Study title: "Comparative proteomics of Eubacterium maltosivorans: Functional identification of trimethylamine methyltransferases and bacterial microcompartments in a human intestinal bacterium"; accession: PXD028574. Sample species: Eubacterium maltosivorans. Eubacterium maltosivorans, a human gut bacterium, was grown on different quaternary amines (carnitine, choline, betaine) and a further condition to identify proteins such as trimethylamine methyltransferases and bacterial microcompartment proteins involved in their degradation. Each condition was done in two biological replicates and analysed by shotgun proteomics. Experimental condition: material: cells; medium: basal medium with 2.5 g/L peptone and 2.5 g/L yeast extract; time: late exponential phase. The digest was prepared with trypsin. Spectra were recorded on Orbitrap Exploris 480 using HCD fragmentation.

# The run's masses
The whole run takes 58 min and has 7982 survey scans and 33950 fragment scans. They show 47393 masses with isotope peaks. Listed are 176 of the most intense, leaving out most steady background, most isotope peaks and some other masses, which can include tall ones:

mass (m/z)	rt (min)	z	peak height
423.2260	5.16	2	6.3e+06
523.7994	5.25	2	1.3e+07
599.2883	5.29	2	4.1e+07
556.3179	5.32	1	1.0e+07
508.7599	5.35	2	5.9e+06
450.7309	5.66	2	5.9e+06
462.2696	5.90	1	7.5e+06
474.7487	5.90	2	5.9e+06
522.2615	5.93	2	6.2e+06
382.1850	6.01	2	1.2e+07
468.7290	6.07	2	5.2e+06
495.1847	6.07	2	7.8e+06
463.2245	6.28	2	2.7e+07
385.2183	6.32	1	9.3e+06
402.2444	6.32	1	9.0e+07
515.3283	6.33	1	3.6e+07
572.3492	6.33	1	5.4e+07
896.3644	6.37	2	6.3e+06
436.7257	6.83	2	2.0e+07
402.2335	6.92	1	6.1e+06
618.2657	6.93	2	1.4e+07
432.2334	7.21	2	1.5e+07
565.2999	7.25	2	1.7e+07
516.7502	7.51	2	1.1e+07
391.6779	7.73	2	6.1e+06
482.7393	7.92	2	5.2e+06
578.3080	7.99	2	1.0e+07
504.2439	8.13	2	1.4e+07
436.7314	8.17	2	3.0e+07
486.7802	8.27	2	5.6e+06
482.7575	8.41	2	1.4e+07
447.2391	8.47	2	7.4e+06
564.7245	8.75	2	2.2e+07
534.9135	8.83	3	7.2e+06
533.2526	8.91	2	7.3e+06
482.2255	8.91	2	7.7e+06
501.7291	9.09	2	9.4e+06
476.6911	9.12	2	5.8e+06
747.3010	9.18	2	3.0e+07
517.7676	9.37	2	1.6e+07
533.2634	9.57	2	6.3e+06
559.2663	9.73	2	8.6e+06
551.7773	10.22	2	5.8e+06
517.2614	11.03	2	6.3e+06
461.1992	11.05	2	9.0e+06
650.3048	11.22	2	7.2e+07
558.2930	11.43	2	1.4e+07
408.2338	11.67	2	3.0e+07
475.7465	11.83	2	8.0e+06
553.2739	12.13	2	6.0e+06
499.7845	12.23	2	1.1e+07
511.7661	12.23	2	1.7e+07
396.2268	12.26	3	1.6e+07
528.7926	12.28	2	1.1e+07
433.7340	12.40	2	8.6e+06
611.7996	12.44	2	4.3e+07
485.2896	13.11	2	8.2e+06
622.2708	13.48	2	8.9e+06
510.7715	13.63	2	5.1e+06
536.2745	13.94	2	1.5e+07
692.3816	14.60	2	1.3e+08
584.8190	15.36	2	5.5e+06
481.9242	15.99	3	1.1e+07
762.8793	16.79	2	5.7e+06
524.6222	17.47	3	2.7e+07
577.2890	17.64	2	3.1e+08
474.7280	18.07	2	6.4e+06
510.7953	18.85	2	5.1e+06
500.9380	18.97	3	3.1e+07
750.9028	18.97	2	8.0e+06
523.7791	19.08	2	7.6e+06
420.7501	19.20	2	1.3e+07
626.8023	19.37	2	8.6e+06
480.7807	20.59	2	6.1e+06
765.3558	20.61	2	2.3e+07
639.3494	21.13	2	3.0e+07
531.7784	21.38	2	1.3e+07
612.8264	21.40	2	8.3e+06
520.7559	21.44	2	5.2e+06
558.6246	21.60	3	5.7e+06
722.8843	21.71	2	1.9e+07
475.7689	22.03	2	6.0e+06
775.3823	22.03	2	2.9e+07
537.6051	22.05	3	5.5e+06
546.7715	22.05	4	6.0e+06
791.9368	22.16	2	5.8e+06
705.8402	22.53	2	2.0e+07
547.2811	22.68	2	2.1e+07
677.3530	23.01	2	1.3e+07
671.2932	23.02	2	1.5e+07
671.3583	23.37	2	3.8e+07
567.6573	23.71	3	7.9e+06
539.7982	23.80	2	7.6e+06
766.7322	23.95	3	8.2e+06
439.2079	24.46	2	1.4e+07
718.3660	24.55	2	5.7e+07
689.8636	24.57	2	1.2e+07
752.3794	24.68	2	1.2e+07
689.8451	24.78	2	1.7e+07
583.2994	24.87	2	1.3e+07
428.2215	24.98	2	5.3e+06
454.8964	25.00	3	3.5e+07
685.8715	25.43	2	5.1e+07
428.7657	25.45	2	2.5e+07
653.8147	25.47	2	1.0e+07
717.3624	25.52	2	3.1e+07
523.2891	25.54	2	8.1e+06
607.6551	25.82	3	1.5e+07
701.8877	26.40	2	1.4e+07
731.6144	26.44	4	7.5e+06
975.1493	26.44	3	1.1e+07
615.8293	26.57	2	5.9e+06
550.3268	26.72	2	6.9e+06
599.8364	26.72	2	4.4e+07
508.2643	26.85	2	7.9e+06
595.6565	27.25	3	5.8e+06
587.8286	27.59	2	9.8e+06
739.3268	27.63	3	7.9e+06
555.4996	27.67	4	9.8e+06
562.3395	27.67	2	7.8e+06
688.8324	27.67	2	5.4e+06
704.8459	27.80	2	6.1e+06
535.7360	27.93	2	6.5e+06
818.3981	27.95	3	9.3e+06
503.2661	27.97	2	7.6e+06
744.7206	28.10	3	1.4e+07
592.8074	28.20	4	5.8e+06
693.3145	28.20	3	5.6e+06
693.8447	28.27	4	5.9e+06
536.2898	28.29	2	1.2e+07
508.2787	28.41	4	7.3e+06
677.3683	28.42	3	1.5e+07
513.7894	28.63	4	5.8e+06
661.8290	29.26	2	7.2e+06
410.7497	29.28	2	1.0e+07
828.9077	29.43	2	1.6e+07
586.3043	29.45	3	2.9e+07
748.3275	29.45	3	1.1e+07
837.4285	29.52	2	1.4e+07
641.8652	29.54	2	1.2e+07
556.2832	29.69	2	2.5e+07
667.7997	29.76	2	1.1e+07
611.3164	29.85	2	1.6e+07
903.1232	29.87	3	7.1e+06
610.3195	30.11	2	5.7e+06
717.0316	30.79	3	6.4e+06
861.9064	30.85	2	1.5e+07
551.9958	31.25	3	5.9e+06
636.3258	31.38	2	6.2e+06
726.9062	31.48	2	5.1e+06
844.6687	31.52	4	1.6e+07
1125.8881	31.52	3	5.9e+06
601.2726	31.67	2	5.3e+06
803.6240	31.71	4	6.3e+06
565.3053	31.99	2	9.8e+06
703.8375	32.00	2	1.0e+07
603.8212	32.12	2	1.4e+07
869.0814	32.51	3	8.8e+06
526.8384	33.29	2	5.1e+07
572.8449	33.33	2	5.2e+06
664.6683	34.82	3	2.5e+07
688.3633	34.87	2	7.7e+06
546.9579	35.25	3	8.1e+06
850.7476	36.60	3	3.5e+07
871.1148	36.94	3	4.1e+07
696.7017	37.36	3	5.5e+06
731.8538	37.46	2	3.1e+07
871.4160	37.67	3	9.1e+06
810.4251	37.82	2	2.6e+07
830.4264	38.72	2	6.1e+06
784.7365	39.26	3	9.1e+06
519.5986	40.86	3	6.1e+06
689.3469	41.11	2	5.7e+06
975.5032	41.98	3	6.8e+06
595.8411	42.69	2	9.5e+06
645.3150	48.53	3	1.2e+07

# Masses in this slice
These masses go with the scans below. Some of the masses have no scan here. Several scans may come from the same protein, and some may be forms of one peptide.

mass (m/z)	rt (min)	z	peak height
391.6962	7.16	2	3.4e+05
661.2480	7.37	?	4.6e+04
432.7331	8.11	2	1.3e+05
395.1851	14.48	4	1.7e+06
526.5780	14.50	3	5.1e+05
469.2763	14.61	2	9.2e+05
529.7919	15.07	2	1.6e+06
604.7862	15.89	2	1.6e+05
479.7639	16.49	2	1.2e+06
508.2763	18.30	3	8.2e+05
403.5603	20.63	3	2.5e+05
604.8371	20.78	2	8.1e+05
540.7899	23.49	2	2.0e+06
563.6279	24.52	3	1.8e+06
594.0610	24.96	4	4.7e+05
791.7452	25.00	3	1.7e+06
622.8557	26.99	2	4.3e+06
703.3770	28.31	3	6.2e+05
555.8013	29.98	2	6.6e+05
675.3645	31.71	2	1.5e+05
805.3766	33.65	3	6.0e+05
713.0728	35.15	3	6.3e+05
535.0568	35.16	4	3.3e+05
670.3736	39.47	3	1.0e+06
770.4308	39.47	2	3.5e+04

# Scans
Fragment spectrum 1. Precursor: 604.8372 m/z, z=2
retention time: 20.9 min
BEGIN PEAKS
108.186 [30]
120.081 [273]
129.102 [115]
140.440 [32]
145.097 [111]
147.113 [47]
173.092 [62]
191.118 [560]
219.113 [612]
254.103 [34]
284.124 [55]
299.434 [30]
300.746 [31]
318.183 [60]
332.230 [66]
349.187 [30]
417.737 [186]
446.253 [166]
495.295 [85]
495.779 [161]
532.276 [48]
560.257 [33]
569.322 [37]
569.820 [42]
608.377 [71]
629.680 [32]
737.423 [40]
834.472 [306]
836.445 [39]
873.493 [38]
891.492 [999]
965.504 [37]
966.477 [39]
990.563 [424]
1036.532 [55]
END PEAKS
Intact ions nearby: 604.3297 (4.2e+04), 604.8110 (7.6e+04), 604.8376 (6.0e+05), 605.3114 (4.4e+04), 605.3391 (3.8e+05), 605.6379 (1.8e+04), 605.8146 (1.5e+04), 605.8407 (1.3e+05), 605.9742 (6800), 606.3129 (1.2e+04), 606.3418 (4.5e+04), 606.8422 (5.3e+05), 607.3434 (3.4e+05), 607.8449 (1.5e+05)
Ranking:
* AFVGPELYGKK, probability 0.99
What each peak is: 120.081 -> imm(F), 129.102 -> y1-H2O, 147.113 -> y1, 191.118 -> a2, 219.113 -> b2, 284.124 -> int(GPE), 318.183 -> b3, 332.230 -> y3, 349.187 -> int(YGK), 417.737 -> y7^2+, 446.253 -> y8^2+, 495.295 -> y4, 495.779 -> y9^2+, 569.322 -> y10^2+, 569.820 -> y10^2+ 13C, 608.377 -> y5, 737.423 -> y6, 834.472 -> y7, 873.493 -> y8-H2O, 891.492 -> y8, 990.563 -> y9

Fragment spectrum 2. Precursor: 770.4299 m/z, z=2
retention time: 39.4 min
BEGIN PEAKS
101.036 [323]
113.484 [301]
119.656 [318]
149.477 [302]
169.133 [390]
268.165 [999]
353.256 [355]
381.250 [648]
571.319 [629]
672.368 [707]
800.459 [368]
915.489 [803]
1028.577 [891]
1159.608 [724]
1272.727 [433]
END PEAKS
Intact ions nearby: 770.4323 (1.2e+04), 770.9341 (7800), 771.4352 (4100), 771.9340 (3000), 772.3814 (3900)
Ranking:
* PVALMLDTKGPEIR, probability 0.99
What each peak is: 169.133 -> a2, 268.165 -> b3, 353.256 -> a4, 381.250 -> b4, 571.319 -> y5, 672.368 -> y12^2+, 800.459 -> y7, 915.489 -> y8, 1028.577 -> y9, 1159.608 -> y10

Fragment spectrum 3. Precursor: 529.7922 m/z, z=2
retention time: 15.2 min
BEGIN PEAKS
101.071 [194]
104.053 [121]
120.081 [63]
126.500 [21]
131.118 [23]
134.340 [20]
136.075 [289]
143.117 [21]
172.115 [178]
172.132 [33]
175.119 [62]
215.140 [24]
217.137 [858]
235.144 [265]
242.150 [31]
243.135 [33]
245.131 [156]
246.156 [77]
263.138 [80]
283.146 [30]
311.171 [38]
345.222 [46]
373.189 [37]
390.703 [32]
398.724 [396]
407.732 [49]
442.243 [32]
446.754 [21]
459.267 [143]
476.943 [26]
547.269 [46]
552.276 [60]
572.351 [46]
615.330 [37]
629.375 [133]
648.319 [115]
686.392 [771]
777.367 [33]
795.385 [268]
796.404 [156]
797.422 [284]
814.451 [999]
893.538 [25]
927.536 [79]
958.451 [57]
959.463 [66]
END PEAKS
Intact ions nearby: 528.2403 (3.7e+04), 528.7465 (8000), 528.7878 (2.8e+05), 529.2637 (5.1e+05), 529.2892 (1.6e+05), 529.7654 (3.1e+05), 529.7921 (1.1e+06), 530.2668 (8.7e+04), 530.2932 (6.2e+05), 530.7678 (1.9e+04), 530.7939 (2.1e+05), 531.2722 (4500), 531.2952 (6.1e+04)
Ranking:
* MIQGGLNVAR, probability 0.99
What each peak is: 101.071 -> imm(Q), 104.053 -> imm(M), 175.119 -> y1, 217.137 -> a2, 242.150 -> int(IQ), 245.131 -> b2, 246.156 -> y2, 345.222 -> y3, 373.189 -> b3, 407.732 -> y8^2+, 442.243 -> y4-NH3, 459.267 -> y4, 572.351 -> y5, 629.375 -> y6, 686.392 -> y7, 796.404 -> b8-NH3, 797.422 -> y8-NH3, 814.451 -> y8, 927.536 -> y9

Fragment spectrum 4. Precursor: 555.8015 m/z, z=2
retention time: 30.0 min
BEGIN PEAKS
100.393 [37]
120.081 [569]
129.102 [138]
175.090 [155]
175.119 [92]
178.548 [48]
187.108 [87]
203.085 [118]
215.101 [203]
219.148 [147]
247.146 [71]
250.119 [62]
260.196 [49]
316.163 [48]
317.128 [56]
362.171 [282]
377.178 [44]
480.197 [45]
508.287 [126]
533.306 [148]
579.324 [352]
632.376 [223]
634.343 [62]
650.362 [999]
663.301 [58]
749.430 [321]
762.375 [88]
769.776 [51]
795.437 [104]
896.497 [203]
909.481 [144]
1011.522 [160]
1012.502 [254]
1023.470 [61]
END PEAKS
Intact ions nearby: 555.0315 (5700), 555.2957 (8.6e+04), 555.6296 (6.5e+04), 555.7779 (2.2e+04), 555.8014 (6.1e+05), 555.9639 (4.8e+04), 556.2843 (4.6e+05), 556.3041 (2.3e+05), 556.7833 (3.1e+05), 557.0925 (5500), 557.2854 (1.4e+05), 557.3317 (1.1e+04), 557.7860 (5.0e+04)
Ranking:
* VDFVAASFVR, probability 0.99
What each peak is: 120.081 -> imm(F), 175.119 -> y1, 187.108 -> a2, 215.101 -> b2, 219.148 -> int(FV-CO), 247.146 -> int(FV), 362.171 -> b3, 377.178 -> int(AASF), 508.287 -> y4, 579.324 -> y5, 650.362 -> y6, 749.430 -> y7, 896.497 -> y8, 1011.522 -> y9
Likely also present: VCNYVSWIK/2 at m/z 556.28, with 203.085 -> b2, 260.196 -> y2, 317.128 -> b3, 533.306 -> y4, 632.376 -> y5, 795.437 -> y6, 909.481 -> y7

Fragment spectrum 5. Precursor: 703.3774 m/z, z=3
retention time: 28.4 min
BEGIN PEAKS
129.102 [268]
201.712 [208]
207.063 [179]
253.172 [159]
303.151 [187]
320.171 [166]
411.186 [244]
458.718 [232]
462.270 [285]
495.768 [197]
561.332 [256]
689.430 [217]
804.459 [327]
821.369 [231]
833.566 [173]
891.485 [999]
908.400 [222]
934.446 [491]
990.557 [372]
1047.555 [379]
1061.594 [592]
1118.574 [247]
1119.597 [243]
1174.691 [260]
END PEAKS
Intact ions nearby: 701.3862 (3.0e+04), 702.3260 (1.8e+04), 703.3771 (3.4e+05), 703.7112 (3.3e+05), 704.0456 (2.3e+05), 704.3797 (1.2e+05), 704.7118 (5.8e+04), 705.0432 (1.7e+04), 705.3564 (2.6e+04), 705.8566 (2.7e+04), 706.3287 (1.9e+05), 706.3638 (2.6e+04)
Ranking:
* YRPEC[Propionamide]TILAVSDKVSTVR, probability 0.70
* none of these, probability 0.30
What each peak is: 303.151 -> b2-NH3, 320.171 -> b2, 411.186 -> b6^2+, 458.718 -> b7-H2O^2+, 462.270 -> y4, 561.332 -> y5, 689.430 -> y6, 804.459 -> y7, 821.369 -> b6, 891.485 -> y8, 934.446 -> b7, 990.557 -> y9, 1061.594 -> y10, 1118.574 -> b9, 1174.691 -> y11

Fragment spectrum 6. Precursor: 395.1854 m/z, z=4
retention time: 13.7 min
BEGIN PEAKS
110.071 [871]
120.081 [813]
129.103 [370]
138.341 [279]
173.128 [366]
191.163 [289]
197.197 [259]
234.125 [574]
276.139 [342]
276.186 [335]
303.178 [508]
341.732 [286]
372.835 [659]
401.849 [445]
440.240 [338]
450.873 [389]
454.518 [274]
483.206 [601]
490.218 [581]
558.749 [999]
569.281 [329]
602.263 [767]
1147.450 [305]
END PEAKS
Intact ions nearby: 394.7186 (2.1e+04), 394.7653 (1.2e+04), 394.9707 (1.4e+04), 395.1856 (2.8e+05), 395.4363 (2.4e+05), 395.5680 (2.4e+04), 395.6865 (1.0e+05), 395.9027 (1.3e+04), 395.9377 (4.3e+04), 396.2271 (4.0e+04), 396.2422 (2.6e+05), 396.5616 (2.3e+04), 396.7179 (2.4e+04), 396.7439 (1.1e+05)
Ranking:
* LNFSHGSHEEHAGR, probability 0.99
What each peak is: 110.071 -> imm(H), 120.081 -> imm(F), 276.139 -> y5-H2O^2+, 303.178 -> y3, 372.835 -> y10^3+, 401.849 -> y11^3+, 440.240 -> y4, 450.873 -> y12^3+, 490.218 -> y9^2+, 558.749 -> y10^2+, 569.281 -> y5, 602.263 -> y11^2+

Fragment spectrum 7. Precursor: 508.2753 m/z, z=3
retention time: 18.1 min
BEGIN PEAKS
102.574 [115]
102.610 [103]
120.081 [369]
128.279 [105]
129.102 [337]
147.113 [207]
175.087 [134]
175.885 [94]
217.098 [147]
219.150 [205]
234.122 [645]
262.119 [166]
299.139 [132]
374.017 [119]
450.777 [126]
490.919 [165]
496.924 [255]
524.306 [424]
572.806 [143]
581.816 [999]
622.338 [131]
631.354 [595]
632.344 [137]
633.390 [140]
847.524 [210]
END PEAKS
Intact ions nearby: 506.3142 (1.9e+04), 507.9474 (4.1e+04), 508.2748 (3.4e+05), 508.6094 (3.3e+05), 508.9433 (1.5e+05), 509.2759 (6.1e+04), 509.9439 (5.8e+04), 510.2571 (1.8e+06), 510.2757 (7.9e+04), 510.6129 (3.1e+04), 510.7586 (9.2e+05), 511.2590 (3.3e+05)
Ranking:
* NFVDAETLKETKK, probability 0.99
What each peak is: 120.081 -> imm(F), 129.102 -> y1-H2O, 147.113 -> y1, 234.122 -> a2, 262.119 -> b2, 524.306 -> y9^2+, 581.816 -> y10^2+, 631.354 -> y11^2+, 633.390 -> y5, 847.524 -> y7

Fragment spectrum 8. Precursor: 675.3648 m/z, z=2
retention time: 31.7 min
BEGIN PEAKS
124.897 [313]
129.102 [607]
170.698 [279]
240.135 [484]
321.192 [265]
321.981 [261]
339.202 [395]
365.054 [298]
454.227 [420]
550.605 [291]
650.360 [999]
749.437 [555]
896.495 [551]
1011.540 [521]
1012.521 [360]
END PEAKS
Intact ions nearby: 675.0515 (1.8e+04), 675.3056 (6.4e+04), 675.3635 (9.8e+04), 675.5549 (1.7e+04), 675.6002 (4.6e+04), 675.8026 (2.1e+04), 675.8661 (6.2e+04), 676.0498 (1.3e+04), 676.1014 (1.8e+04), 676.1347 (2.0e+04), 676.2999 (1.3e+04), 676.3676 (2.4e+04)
Relative to scan 4, this peptide measures about 239.13 Da heavier. Shared peaks include scan 4's y6, y7, y8 and y9. Shifted by that mass: scan 4's b2 to 454.227 (b4 here).
Ranking:
* [Gln->pyro-Glu]-QKVDFVAASFVR, probability 0.90
What each peak is: 240.135 -> b2, 321.192 -> b3-H2O, 339.202 -> b3, 454.227 -> b4, 650.360 -> y6, 749.437 -> y7, 896.495 -> y8, 1011.540 -> y9

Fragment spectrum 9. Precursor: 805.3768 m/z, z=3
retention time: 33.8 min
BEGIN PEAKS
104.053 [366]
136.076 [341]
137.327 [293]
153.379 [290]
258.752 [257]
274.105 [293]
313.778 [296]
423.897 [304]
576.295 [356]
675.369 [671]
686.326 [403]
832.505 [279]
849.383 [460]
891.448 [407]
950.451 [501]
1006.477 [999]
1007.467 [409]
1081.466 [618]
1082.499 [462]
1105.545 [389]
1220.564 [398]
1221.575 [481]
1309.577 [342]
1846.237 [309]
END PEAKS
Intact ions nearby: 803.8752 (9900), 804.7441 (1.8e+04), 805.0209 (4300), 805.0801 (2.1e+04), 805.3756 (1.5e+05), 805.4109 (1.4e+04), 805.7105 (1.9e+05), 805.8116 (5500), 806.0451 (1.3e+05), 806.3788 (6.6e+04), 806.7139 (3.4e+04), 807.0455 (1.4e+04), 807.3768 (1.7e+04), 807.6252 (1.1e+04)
Ranking:
* NKGEWAYTMIDVDSEVESNVK, probability 0.99
What each peak is: 104.053 -> imm(M), 136.076 -> imm(Y), 576.295 -> y5, 675.369 -> y6, 686.326 -> b6, 849.383 -> b7, 891.448 -> y8, 950.451 -> b8, 1006.477 -> y9, 1081.466 -> b9, 1105.545 -> y10, 1220.564 -> y11, 1221.575 -> y11 13C, 1309.577 -> b11

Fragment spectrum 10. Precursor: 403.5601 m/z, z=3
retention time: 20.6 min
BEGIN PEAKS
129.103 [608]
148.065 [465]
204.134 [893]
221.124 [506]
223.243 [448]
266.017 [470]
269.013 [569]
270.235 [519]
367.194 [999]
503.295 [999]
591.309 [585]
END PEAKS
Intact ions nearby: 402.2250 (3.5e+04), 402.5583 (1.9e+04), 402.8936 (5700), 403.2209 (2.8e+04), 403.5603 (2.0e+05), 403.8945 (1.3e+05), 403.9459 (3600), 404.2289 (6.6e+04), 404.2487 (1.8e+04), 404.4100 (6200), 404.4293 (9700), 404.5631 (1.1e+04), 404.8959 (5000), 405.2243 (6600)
Ranking:
* KAFVGPELYGK, probability 0.90
What each peak is: 129.103 -> y1-H2O, 204.134 -> y2, 367.194 -> y3, 503.295 -> b5, 591.309 -> y5-H2O

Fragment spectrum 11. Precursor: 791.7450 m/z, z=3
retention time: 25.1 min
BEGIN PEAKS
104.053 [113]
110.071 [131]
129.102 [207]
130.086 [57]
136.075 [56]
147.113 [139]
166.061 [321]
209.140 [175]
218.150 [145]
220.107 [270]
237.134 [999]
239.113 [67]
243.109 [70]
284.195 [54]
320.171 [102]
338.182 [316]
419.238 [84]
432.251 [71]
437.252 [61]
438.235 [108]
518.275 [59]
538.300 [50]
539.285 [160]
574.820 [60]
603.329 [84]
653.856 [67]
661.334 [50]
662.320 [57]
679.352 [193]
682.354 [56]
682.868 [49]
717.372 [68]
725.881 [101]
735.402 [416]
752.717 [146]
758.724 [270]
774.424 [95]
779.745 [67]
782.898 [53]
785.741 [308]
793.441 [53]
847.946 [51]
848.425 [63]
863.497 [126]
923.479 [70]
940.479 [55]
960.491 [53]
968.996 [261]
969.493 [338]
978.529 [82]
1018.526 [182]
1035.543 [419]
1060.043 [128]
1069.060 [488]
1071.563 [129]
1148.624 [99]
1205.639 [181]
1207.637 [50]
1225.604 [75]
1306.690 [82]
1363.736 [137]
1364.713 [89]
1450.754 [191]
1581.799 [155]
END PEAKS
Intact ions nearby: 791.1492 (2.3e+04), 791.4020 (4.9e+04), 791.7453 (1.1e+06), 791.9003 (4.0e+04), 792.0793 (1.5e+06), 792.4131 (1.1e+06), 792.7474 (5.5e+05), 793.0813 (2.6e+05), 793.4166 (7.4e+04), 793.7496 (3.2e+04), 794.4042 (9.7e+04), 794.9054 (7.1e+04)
Ranking:
* VHTVGNAIMSGTGIGDKPVTGYAK, probability 0.99
What each peak is: 104.053 -> imm(M), 110.071 -> imm(H), 129.102 -> y1-H2O, 130.086 -> y1-NH3, 136.075 -> imm(Y), 147.113 -> y1, 209.140 -> a2, 218.150 -> y2, 237.134 -> b2, 239.113 -> int(HT), 243.109 -> int(GNA), 320.171 -> b3-H2O, 338.182 -> b3, 419.238 -> b4-H2O, 432.251 -> y8^2+, 437.252 -> b4, 438.235 -> y4, 518.275 -> y10^2+, 539.285 -> y5, 574.820 -> y11^2+, 603.329 -> y12^2+, 653.856 -> y13^2+, 661.334 -> b7-H2O, 662.320 -> b7-NH3, 679.352 -> b7, 682.354 -> y14^2+, 717.372 -> y15-NH3^2+, 725.881 -> y15^2+, 735.402 -> y7, 758.724 -> y23^3+, 774.424 -> b8-H2O, 782.898 -> y16-NH3^2+, 785.741 -> prec-H2O^3+, 847.946 -> y17^2+, 863.497 -> y8, 923.479 -> b9, 940.479 -> y19^2+, 960.491 -> y20-NH3^2+, 968.996 -> y20^2+, 969.493 -> y20^2+ 13C, 978.529 -> y9, 1018.526 -> y21^2+, 1035.543 -> y10, 1060.043 -> y22-H2O^2+, 1069.060 -> y22^2+, 1148.624 -> y11, 1205.639 -> y12, 1225.604 -> b13, 1306.690 -> y13, 1363.736 -> y14, 1450.754 -> y15, 1581.799 -> y16

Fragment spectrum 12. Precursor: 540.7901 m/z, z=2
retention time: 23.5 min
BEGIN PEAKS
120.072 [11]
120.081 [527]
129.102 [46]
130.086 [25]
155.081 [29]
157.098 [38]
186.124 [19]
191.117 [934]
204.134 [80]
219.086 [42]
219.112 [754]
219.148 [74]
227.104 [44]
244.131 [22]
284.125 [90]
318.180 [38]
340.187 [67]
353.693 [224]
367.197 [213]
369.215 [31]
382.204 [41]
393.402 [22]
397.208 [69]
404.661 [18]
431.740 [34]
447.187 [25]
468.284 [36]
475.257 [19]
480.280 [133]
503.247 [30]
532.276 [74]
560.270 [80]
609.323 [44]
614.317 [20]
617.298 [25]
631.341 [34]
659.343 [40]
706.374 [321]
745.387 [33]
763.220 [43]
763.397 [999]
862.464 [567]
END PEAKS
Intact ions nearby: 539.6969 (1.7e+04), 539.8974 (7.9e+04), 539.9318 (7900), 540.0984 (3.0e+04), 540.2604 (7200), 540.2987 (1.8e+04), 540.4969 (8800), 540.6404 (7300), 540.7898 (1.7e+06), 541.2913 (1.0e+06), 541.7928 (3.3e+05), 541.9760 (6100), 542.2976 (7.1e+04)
Relative to scan 1, this peptide measures about 128.09 Da lighter. Shared peaks include that scan's b2 and b3. Shifted by that mass: that scan's y3 to 204.134 (y2 here), y4 to 367.197 (y3 here), y5 to 480.280 (y4 here), y6 to 609.323 (y5 here), y7 to 706.374 (y6 here).
Ranking:
* AFVGPELYGK, probability 0.99
What each peak is: 120.081 -> imm(F), 129.102 -> y1-H2O, 130.086 -> y1-NH3, 155.081 -> int(GP), 157.098 -> int(VG), 186.124 -> y2-H2O, 191.117 -> a2, 204.134 -> y2, 219.112 -> b2, 227.104 -> int(PE), 284.125 -> int(GPE), 318.180 -> b3, 340.187 -> int(PEL), 353.693 -> y6^2+, 367.197 -> y3, 382.204 -> y7^2+, 397.208 -> int(GPEL), 431.740 -> y8^2+, 480.280 -> y4, 503.247 -> int(PELY), 532.276 -> prec-NH3^2+, 560.270 -> int(PELYG), 609.323 -> y5, 706.374 -> y6, 745.387 -> y7-H2O, 763.397 -> y7, 862.464 -> y8

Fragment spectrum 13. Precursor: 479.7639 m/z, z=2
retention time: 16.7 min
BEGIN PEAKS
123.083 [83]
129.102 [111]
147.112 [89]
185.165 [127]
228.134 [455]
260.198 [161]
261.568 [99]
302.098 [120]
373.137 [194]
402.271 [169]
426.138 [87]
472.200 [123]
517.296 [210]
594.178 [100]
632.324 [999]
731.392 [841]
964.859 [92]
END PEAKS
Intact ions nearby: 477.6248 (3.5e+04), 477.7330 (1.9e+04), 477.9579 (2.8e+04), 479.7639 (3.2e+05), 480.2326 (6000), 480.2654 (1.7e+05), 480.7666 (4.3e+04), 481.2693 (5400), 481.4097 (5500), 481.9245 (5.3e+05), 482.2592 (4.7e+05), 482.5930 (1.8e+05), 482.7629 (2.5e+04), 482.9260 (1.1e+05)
Ranking:
* GGLVDDAALK, probability 0.99
What each peak is: 129.102 -> y1-H2O, 147.112 -> y1, 228.134 -> b3, 260.198 -> y2, 302.098 -> int(DDA), 373.137 -> int(DDAA), 402.271 -> y4, 517.296 -> y5, 632.324 -> y6, 731.392 -> y7

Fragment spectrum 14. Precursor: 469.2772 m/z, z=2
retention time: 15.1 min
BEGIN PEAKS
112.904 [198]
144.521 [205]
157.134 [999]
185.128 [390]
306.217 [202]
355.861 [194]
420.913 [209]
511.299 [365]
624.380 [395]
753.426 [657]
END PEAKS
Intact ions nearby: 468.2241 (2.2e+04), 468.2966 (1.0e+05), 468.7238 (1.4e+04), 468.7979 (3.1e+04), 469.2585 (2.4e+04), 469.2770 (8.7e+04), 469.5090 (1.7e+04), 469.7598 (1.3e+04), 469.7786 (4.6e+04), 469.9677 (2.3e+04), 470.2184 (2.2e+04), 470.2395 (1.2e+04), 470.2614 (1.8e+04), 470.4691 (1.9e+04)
Ranking:
* ALEIIGHGK, probability 0.90
What each peak is: 157.134 -> a2, 185.128 -> b2, 511.299 -> y5, 624.380 -> y6, 753.426 -> y7

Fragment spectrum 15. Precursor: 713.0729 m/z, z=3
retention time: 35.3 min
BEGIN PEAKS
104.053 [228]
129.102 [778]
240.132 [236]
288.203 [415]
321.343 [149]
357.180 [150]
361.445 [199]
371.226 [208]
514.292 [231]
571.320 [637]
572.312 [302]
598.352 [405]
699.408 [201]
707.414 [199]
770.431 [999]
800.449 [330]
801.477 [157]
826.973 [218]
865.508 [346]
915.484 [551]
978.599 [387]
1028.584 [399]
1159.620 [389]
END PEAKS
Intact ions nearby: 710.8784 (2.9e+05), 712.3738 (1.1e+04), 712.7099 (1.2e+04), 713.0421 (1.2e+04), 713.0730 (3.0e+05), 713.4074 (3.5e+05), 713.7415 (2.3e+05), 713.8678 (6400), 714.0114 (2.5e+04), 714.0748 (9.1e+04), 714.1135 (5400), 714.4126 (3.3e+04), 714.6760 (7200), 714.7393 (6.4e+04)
Against scan 2, the neutral mass is about 597.35 Da heavier. The peaks in common include scan 2's y5, y7, y8, y9 and y10. Shifted by that mass: that scan's b3 to 865.508 (b8 here), b4 to 978.599 (b9 here).
Ranking:
* KELNIPVALMLDTKGPEIR, probability 0.99
What each peak is: 104.053 -> imm(M), 240.132 -> b2-H2O, 288.203 -> y2, 371.226 -> b3, 514.292 -> y4, 571.320 -> y5, 598.352 -> b5, 699.408 -> y6, 770.431 -> y14^2+, 800.449 -> y7, 826.973 -> y15^2+, 865.508 -> b8, 915.484 -> y8, 978.599 -> b9, 1028.584 -> y9, 1159.620 -> y10

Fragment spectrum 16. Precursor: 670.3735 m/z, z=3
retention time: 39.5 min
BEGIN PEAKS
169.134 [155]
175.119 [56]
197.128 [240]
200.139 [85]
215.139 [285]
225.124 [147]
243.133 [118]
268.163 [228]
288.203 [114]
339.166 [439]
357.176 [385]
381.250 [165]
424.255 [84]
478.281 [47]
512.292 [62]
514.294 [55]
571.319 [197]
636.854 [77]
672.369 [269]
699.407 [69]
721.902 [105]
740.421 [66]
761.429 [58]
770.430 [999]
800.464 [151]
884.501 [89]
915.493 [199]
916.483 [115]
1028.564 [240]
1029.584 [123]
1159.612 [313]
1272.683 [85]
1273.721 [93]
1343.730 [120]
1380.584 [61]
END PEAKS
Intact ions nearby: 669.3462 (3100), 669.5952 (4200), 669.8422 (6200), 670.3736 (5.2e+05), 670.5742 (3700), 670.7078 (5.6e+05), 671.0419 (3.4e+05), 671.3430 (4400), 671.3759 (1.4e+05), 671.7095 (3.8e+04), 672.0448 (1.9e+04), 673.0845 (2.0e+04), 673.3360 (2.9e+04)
Against scan 15, this peptide measures about 128.10 Da lighter. Shared peaks include scan 15's y4, y5, y6, y7, y8, y9, y10 and y14^2+. Shifted by that mass: scan 15's b3 to 243.133 (b2 here).
Ranking:
* ELNIPVALMLDTKGPEIR, probability 0.99
What each peak is: 169.134 -> int(PV-CO), 175.119 -> y1, 197.128 -> int(PV), 215.139 -> a2, 225.124 -> b2-H2O, 243.133 -> b2, 268.163 -> int(PVA), 288.203 -> y2, 339.166 -> b3-H2O, 357.176 -> b3, 381.250 -> int(IPVA), 424.255 -> int(NIPV), 512.292 -> int(PVALM), 514.294 -> y4, 571.319 -> y5, 636.854 -> y11^2+, 672.369 -> y12^2+, 699.407 -> y6, 721.902 -> y13^2+, 761.429 -> y14-H2O^2+, 770.430 -> y14^2+, 800.464 -> y7, 915.493 -> y8, 1028.564 -> y9, 1159.612 -> y10, 1272.683 -> y11, 1343.730 -> y12

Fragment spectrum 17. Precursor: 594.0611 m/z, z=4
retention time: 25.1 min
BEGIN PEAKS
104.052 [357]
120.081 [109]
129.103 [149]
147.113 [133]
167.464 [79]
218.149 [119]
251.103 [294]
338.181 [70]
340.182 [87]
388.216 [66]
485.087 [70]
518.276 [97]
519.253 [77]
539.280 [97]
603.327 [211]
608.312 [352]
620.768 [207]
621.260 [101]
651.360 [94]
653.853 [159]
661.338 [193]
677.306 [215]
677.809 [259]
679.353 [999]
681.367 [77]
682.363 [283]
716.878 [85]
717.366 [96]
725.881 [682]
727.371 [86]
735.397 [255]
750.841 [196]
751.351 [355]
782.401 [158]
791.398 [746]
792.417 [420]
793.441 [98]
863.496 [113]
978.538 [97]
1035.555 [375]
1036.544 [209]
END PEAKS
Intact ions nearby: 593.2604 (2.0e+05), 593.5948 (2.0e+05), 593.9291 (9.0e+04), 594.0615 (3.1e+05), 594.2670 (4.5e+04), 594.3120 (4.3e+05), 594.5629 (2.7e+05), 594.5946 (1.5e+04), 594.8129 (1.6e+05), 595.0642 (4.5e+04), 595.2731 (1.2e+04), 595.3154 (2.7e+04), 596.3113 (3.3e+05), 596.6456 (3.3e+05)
The same neutral mass as scan 11, at another charge and at about the same time. Recurring here: that scan's y7, y8, y10, y10^2+, y12^2+, y13^2+, y14^2+ and y15^2+.
Ranking:
* VHTVGNAIMSGTGIGDKPVTGYAK, probability 0.99
What each peak is: 104.052 -> imm(M), 129.103 -> y1-H2O, 147.113 -> y1, 218.149 -> y2, 338.181 -> b3, 340.182 -> b7^2+, 518.276 -> y10^2+, 539.280 -> y5, 603.327 -> y12^2+, 608.312 -> b6, 651.360 -> a7, 653.853 -> y13^2+, 661.338 -> b7-H2O, 679.353 -> b7, 682.363 -> y14^2+, 716.878 -> y15-H2O^2+, 717.366 -> y15-NH3^2+, 725.881 -> y15^2+, 735.397 -> y7, 782.401 -> y16-H2O^2+, 791.398 -> y16^2+, 863.496 -> y8, 1035.555 -> y10

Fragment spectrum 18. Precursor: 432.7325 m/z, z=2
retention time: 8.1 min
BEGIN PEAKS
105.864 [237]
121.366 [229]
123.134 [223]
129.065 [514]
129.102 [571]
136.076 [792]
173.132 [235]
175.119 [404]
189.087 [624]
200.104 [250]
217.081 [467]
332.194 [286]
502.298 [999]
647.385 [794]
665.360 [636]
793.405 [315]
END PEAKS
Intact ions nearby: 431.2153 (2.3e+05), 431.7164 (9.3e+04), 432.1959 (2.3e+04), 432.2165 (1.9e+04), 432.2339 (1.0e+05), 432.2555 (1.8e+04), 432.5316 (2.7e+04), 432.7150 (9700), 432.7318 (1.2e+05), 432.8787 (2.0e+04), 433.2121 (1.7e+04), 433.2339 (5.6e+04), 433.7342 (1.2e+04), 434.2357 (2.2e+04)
Ranking:
* AGAYGIQGK, probability 0.99
What each peak is: 129.065 -> b2, 129.102 -> y1-H2O, 136.076 -> imm(Y), 200.104 -> b3, 332.194 -> y3, 502.298 -> y5, 665.360 -> y6, 793.405 -> y8

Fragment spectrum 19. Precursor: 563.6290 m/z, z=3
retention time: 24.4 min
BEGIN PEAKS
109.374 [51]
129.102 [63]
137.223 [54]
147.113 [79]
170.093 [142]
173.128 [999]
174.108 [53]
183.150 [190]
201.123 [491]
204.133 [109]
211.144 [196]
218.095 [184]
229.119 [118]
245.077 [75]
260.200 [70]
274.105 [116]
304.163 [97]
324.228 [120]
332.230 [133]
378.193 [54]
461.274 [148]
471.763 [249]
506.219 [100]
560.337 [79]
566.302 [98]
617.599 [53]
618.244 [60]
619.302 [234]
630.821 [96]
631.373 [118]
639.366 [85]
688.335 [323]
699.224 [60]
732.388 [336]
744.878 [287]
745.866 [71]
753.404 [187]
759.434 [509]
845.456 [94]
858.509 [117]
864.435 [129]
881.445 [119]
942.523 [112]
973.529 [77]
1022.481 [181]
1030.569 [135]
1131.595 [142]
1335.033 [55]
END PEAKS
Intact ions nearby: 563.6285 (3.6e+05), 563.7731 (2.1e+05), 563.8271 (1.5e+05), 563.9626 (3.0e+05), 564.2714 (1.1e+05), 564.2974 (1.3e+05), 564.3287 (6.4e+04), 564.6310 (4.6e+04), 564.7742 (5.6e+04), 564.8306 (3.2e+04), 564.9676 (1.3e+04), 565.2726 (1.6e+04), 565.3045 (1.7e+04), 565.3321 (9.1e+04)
Ranking:
* SLLDETGDVGAAVEKGK, probability 0.99
What each peak is: 129.102 -> y1-H2O, 147.113 -> y1, 173.128 -> a2, 201.123 -> b2, 204.133 -> y2, 229.119 -> int(LD), 245.077 -> int(DE), 274.105 -> int(TGD), 332.230 -> y3, 461.274 -> y4, 560.337 -> y5, 566.302 -> y12^2+, 630.821 -> y13^2+, 631.373 -> y6, 688.335 -> y14^2+, 744.878 -> y15^2+, 759.434 -> y8, 858.509 -> y9, 973.529 -> y10, 1131.595 -> y12

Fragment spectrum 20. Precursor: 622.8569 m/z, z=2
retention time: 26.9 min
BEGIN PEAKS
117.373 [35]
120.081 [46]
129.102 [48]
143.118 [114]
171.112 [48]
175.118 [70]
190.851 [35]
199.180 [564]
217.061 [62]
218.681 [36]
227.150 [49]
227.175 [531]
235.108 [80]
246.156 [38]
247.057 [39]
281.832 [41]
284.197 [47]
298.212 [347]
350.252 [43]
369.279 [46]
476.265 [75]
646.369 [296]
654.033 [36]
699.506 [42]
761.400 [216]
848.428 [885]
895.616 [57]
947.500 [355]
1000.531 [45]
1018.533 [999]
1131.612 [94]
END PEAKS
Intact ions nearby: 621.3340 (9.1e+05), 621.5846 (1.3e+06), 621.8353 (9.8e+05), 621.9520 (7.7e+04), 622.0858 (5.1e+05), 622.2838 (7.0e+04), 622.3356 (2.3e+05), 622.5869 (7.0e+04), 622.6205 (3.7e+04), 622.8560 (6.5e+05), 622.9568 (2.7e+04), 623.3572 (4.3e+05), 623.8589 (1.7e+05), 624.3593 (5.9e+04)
Ranking:
* ILAVSDGIMVAR, probability 0.99
What each peak is: 143.118 -> int(AV-CO), 171.112 -> int(AV), 175.118 -> y1, 199.180 -> a2, 227.175 -> b2, 246.156 -> y2, 284.197 -> int(LAV), 298.212 -> b3, 476.265 -> y4, 646.369 -> y6, 761.400 -> y7, 848.428 -> y8, 947.500 -> y9, 1000.531 -> y10-H2O, 1018.533 -> y10, 1131.612 -> y11

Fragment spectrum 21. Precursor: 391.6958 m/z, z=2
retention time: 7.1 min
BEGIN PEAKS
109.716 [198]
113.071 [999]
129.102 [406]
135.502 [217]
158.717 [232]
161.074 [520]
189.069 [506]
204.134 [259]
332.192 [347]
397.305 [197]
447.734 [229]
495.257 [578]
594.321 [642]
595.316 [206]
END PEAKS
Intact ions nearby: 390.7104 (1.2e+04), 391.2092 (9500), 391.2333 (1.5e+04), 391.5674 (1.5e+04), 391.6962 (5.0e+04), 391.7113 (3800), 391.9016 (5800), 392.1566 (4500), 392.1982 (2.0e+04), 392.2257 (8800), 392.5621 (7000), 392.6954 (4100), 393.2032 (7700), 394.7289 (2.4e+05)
Ranking:
* GMVYQGK, probability 0.90
What each peak is: 129.102 -> y1-H2O, 161.074 -> a2, 189.069 -> b2, 204.134 -> y2, 332.192 -> y3, 495.257 -> y4, 594.321 -> y5

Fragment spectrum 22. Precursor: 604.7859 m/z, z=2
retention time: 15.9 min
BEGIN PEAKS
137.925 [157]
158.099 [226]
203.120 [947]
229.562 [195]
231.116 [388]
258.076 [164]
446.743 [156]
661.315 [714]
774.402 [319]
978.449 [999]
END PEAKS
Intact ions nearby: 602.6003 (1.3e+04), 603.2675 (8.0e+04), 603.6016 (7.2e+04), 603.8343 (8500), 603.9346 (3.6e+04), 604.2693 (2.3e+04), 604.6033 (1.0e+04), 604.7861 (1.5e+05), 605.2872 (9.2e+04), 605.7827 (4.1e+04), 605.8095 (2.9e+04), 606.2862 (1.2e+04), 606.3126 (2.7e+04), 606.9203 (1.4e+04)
Ranking:
* MVCTLGPASDSK, probability 0.90
What each peak is: 203.120 -> a2, 231.116 -> b2, 661.315 -> y7, 774.402 -> y8, 978.449 -> y10

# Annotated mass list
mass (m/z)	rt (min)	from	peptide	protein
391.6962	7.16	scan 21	GMVYQGK	pyk
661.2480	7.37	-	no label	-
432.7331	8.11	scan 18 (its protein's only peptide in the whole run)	AGAYGIQGK	dTTP/UTP pyrophosphatase (A0A4P9CAM0) (rests on one peptide)
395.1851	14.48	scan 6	LNFSHGSHEEHAGR	pyk
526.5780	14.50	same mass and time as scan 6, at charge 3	LNFSHGSHEEHAGR	pyk
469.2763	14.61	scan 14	ALEIIGHGK	pyk
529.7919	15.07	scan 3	MIQGGLNVAR	pyk
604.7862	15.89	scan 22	MVCTLGPASDSK	pyk
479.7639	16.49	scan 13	GGLVDDAALK	D-3-phosphoglycerate dehydrogenase (A0A4P9CDB3)
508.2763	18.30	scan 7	NFVDAETLKETKK	D-3-phosphoglycerate dehydrogenase (A0A4P9CDB3)
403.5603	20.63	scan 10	KAFVGPELYGK	D-3-phosphoglycerate dehydrogenase (A0A4P9CDB3)
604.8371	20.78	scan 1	AFVGPELYGKK	D-3-phosphoglycerate dehydrogenase (A0A4P9CDB3)
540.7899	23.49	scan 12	AFVGPELYGK	D-3-phosphoglycerate dehydrogenase (A0A4P9CDB3)
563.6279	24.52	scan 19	SLLDETGDVGAAVEKGK	D-3-phosphoglycerate dehydrogenase (A0A4P9CDB3)
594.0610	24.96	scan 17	VHTVGNAIMSGTGIGDKPVTGYAK	pyk
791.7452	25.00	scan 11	VHTVGNAIMSGTGIGDKPVTGYAK	pyk
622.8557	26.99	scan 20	ILAVSDGIMVAR	pyk
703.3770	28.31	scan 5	YRPEC[Propionamide]TILAVSDKVSTVR (uncertain)	pyk, if the peptide is right
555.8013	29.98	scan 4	VDFVAASFVR	pyk
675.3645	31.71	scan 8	[Gln->pyro-Glu]-QKVDFVAASFVR	pyk
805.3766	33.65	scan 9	NKGEWAYTMIDVDSEVESNVK	D-3-phosphoglycerate dehydrogenase (A0A4P9CDB3)
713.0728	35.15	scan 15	KELNIPVALMLDTKGPEIR	pyk
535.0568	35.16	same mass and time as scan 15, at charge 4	KELNIPVALMLDTKGPEIR	pyk
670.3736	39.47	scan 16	ELNIPVALMLDTKGPEIR	pyk
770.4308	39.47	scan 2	PVALMLDTKGPEIR	pyk

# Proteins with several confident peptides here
- Scans 1, 7, 9, 10, 12, 13 and 19: 7 peptides of D-3-phosphoglycerate dehydrogenase (CPZ25_016590, A0A4P9CDB3). These scans cover residues 111-139, 210-222, 232-241 and 353-373 of its 389 residues.
- Scans 2, 3, 4, 6, 8, 11, 14, 15, 16, 17, 20, 21 and 22: 12 peptides of Pyruvate kinase (pyk, A0A4P9C721). These scans cover residues 6-17, 23-46, 55-73, 182-193, 231-242, 466-489, 553-561 and 570-576 of its 580 residues. Scan 5 may belong here too.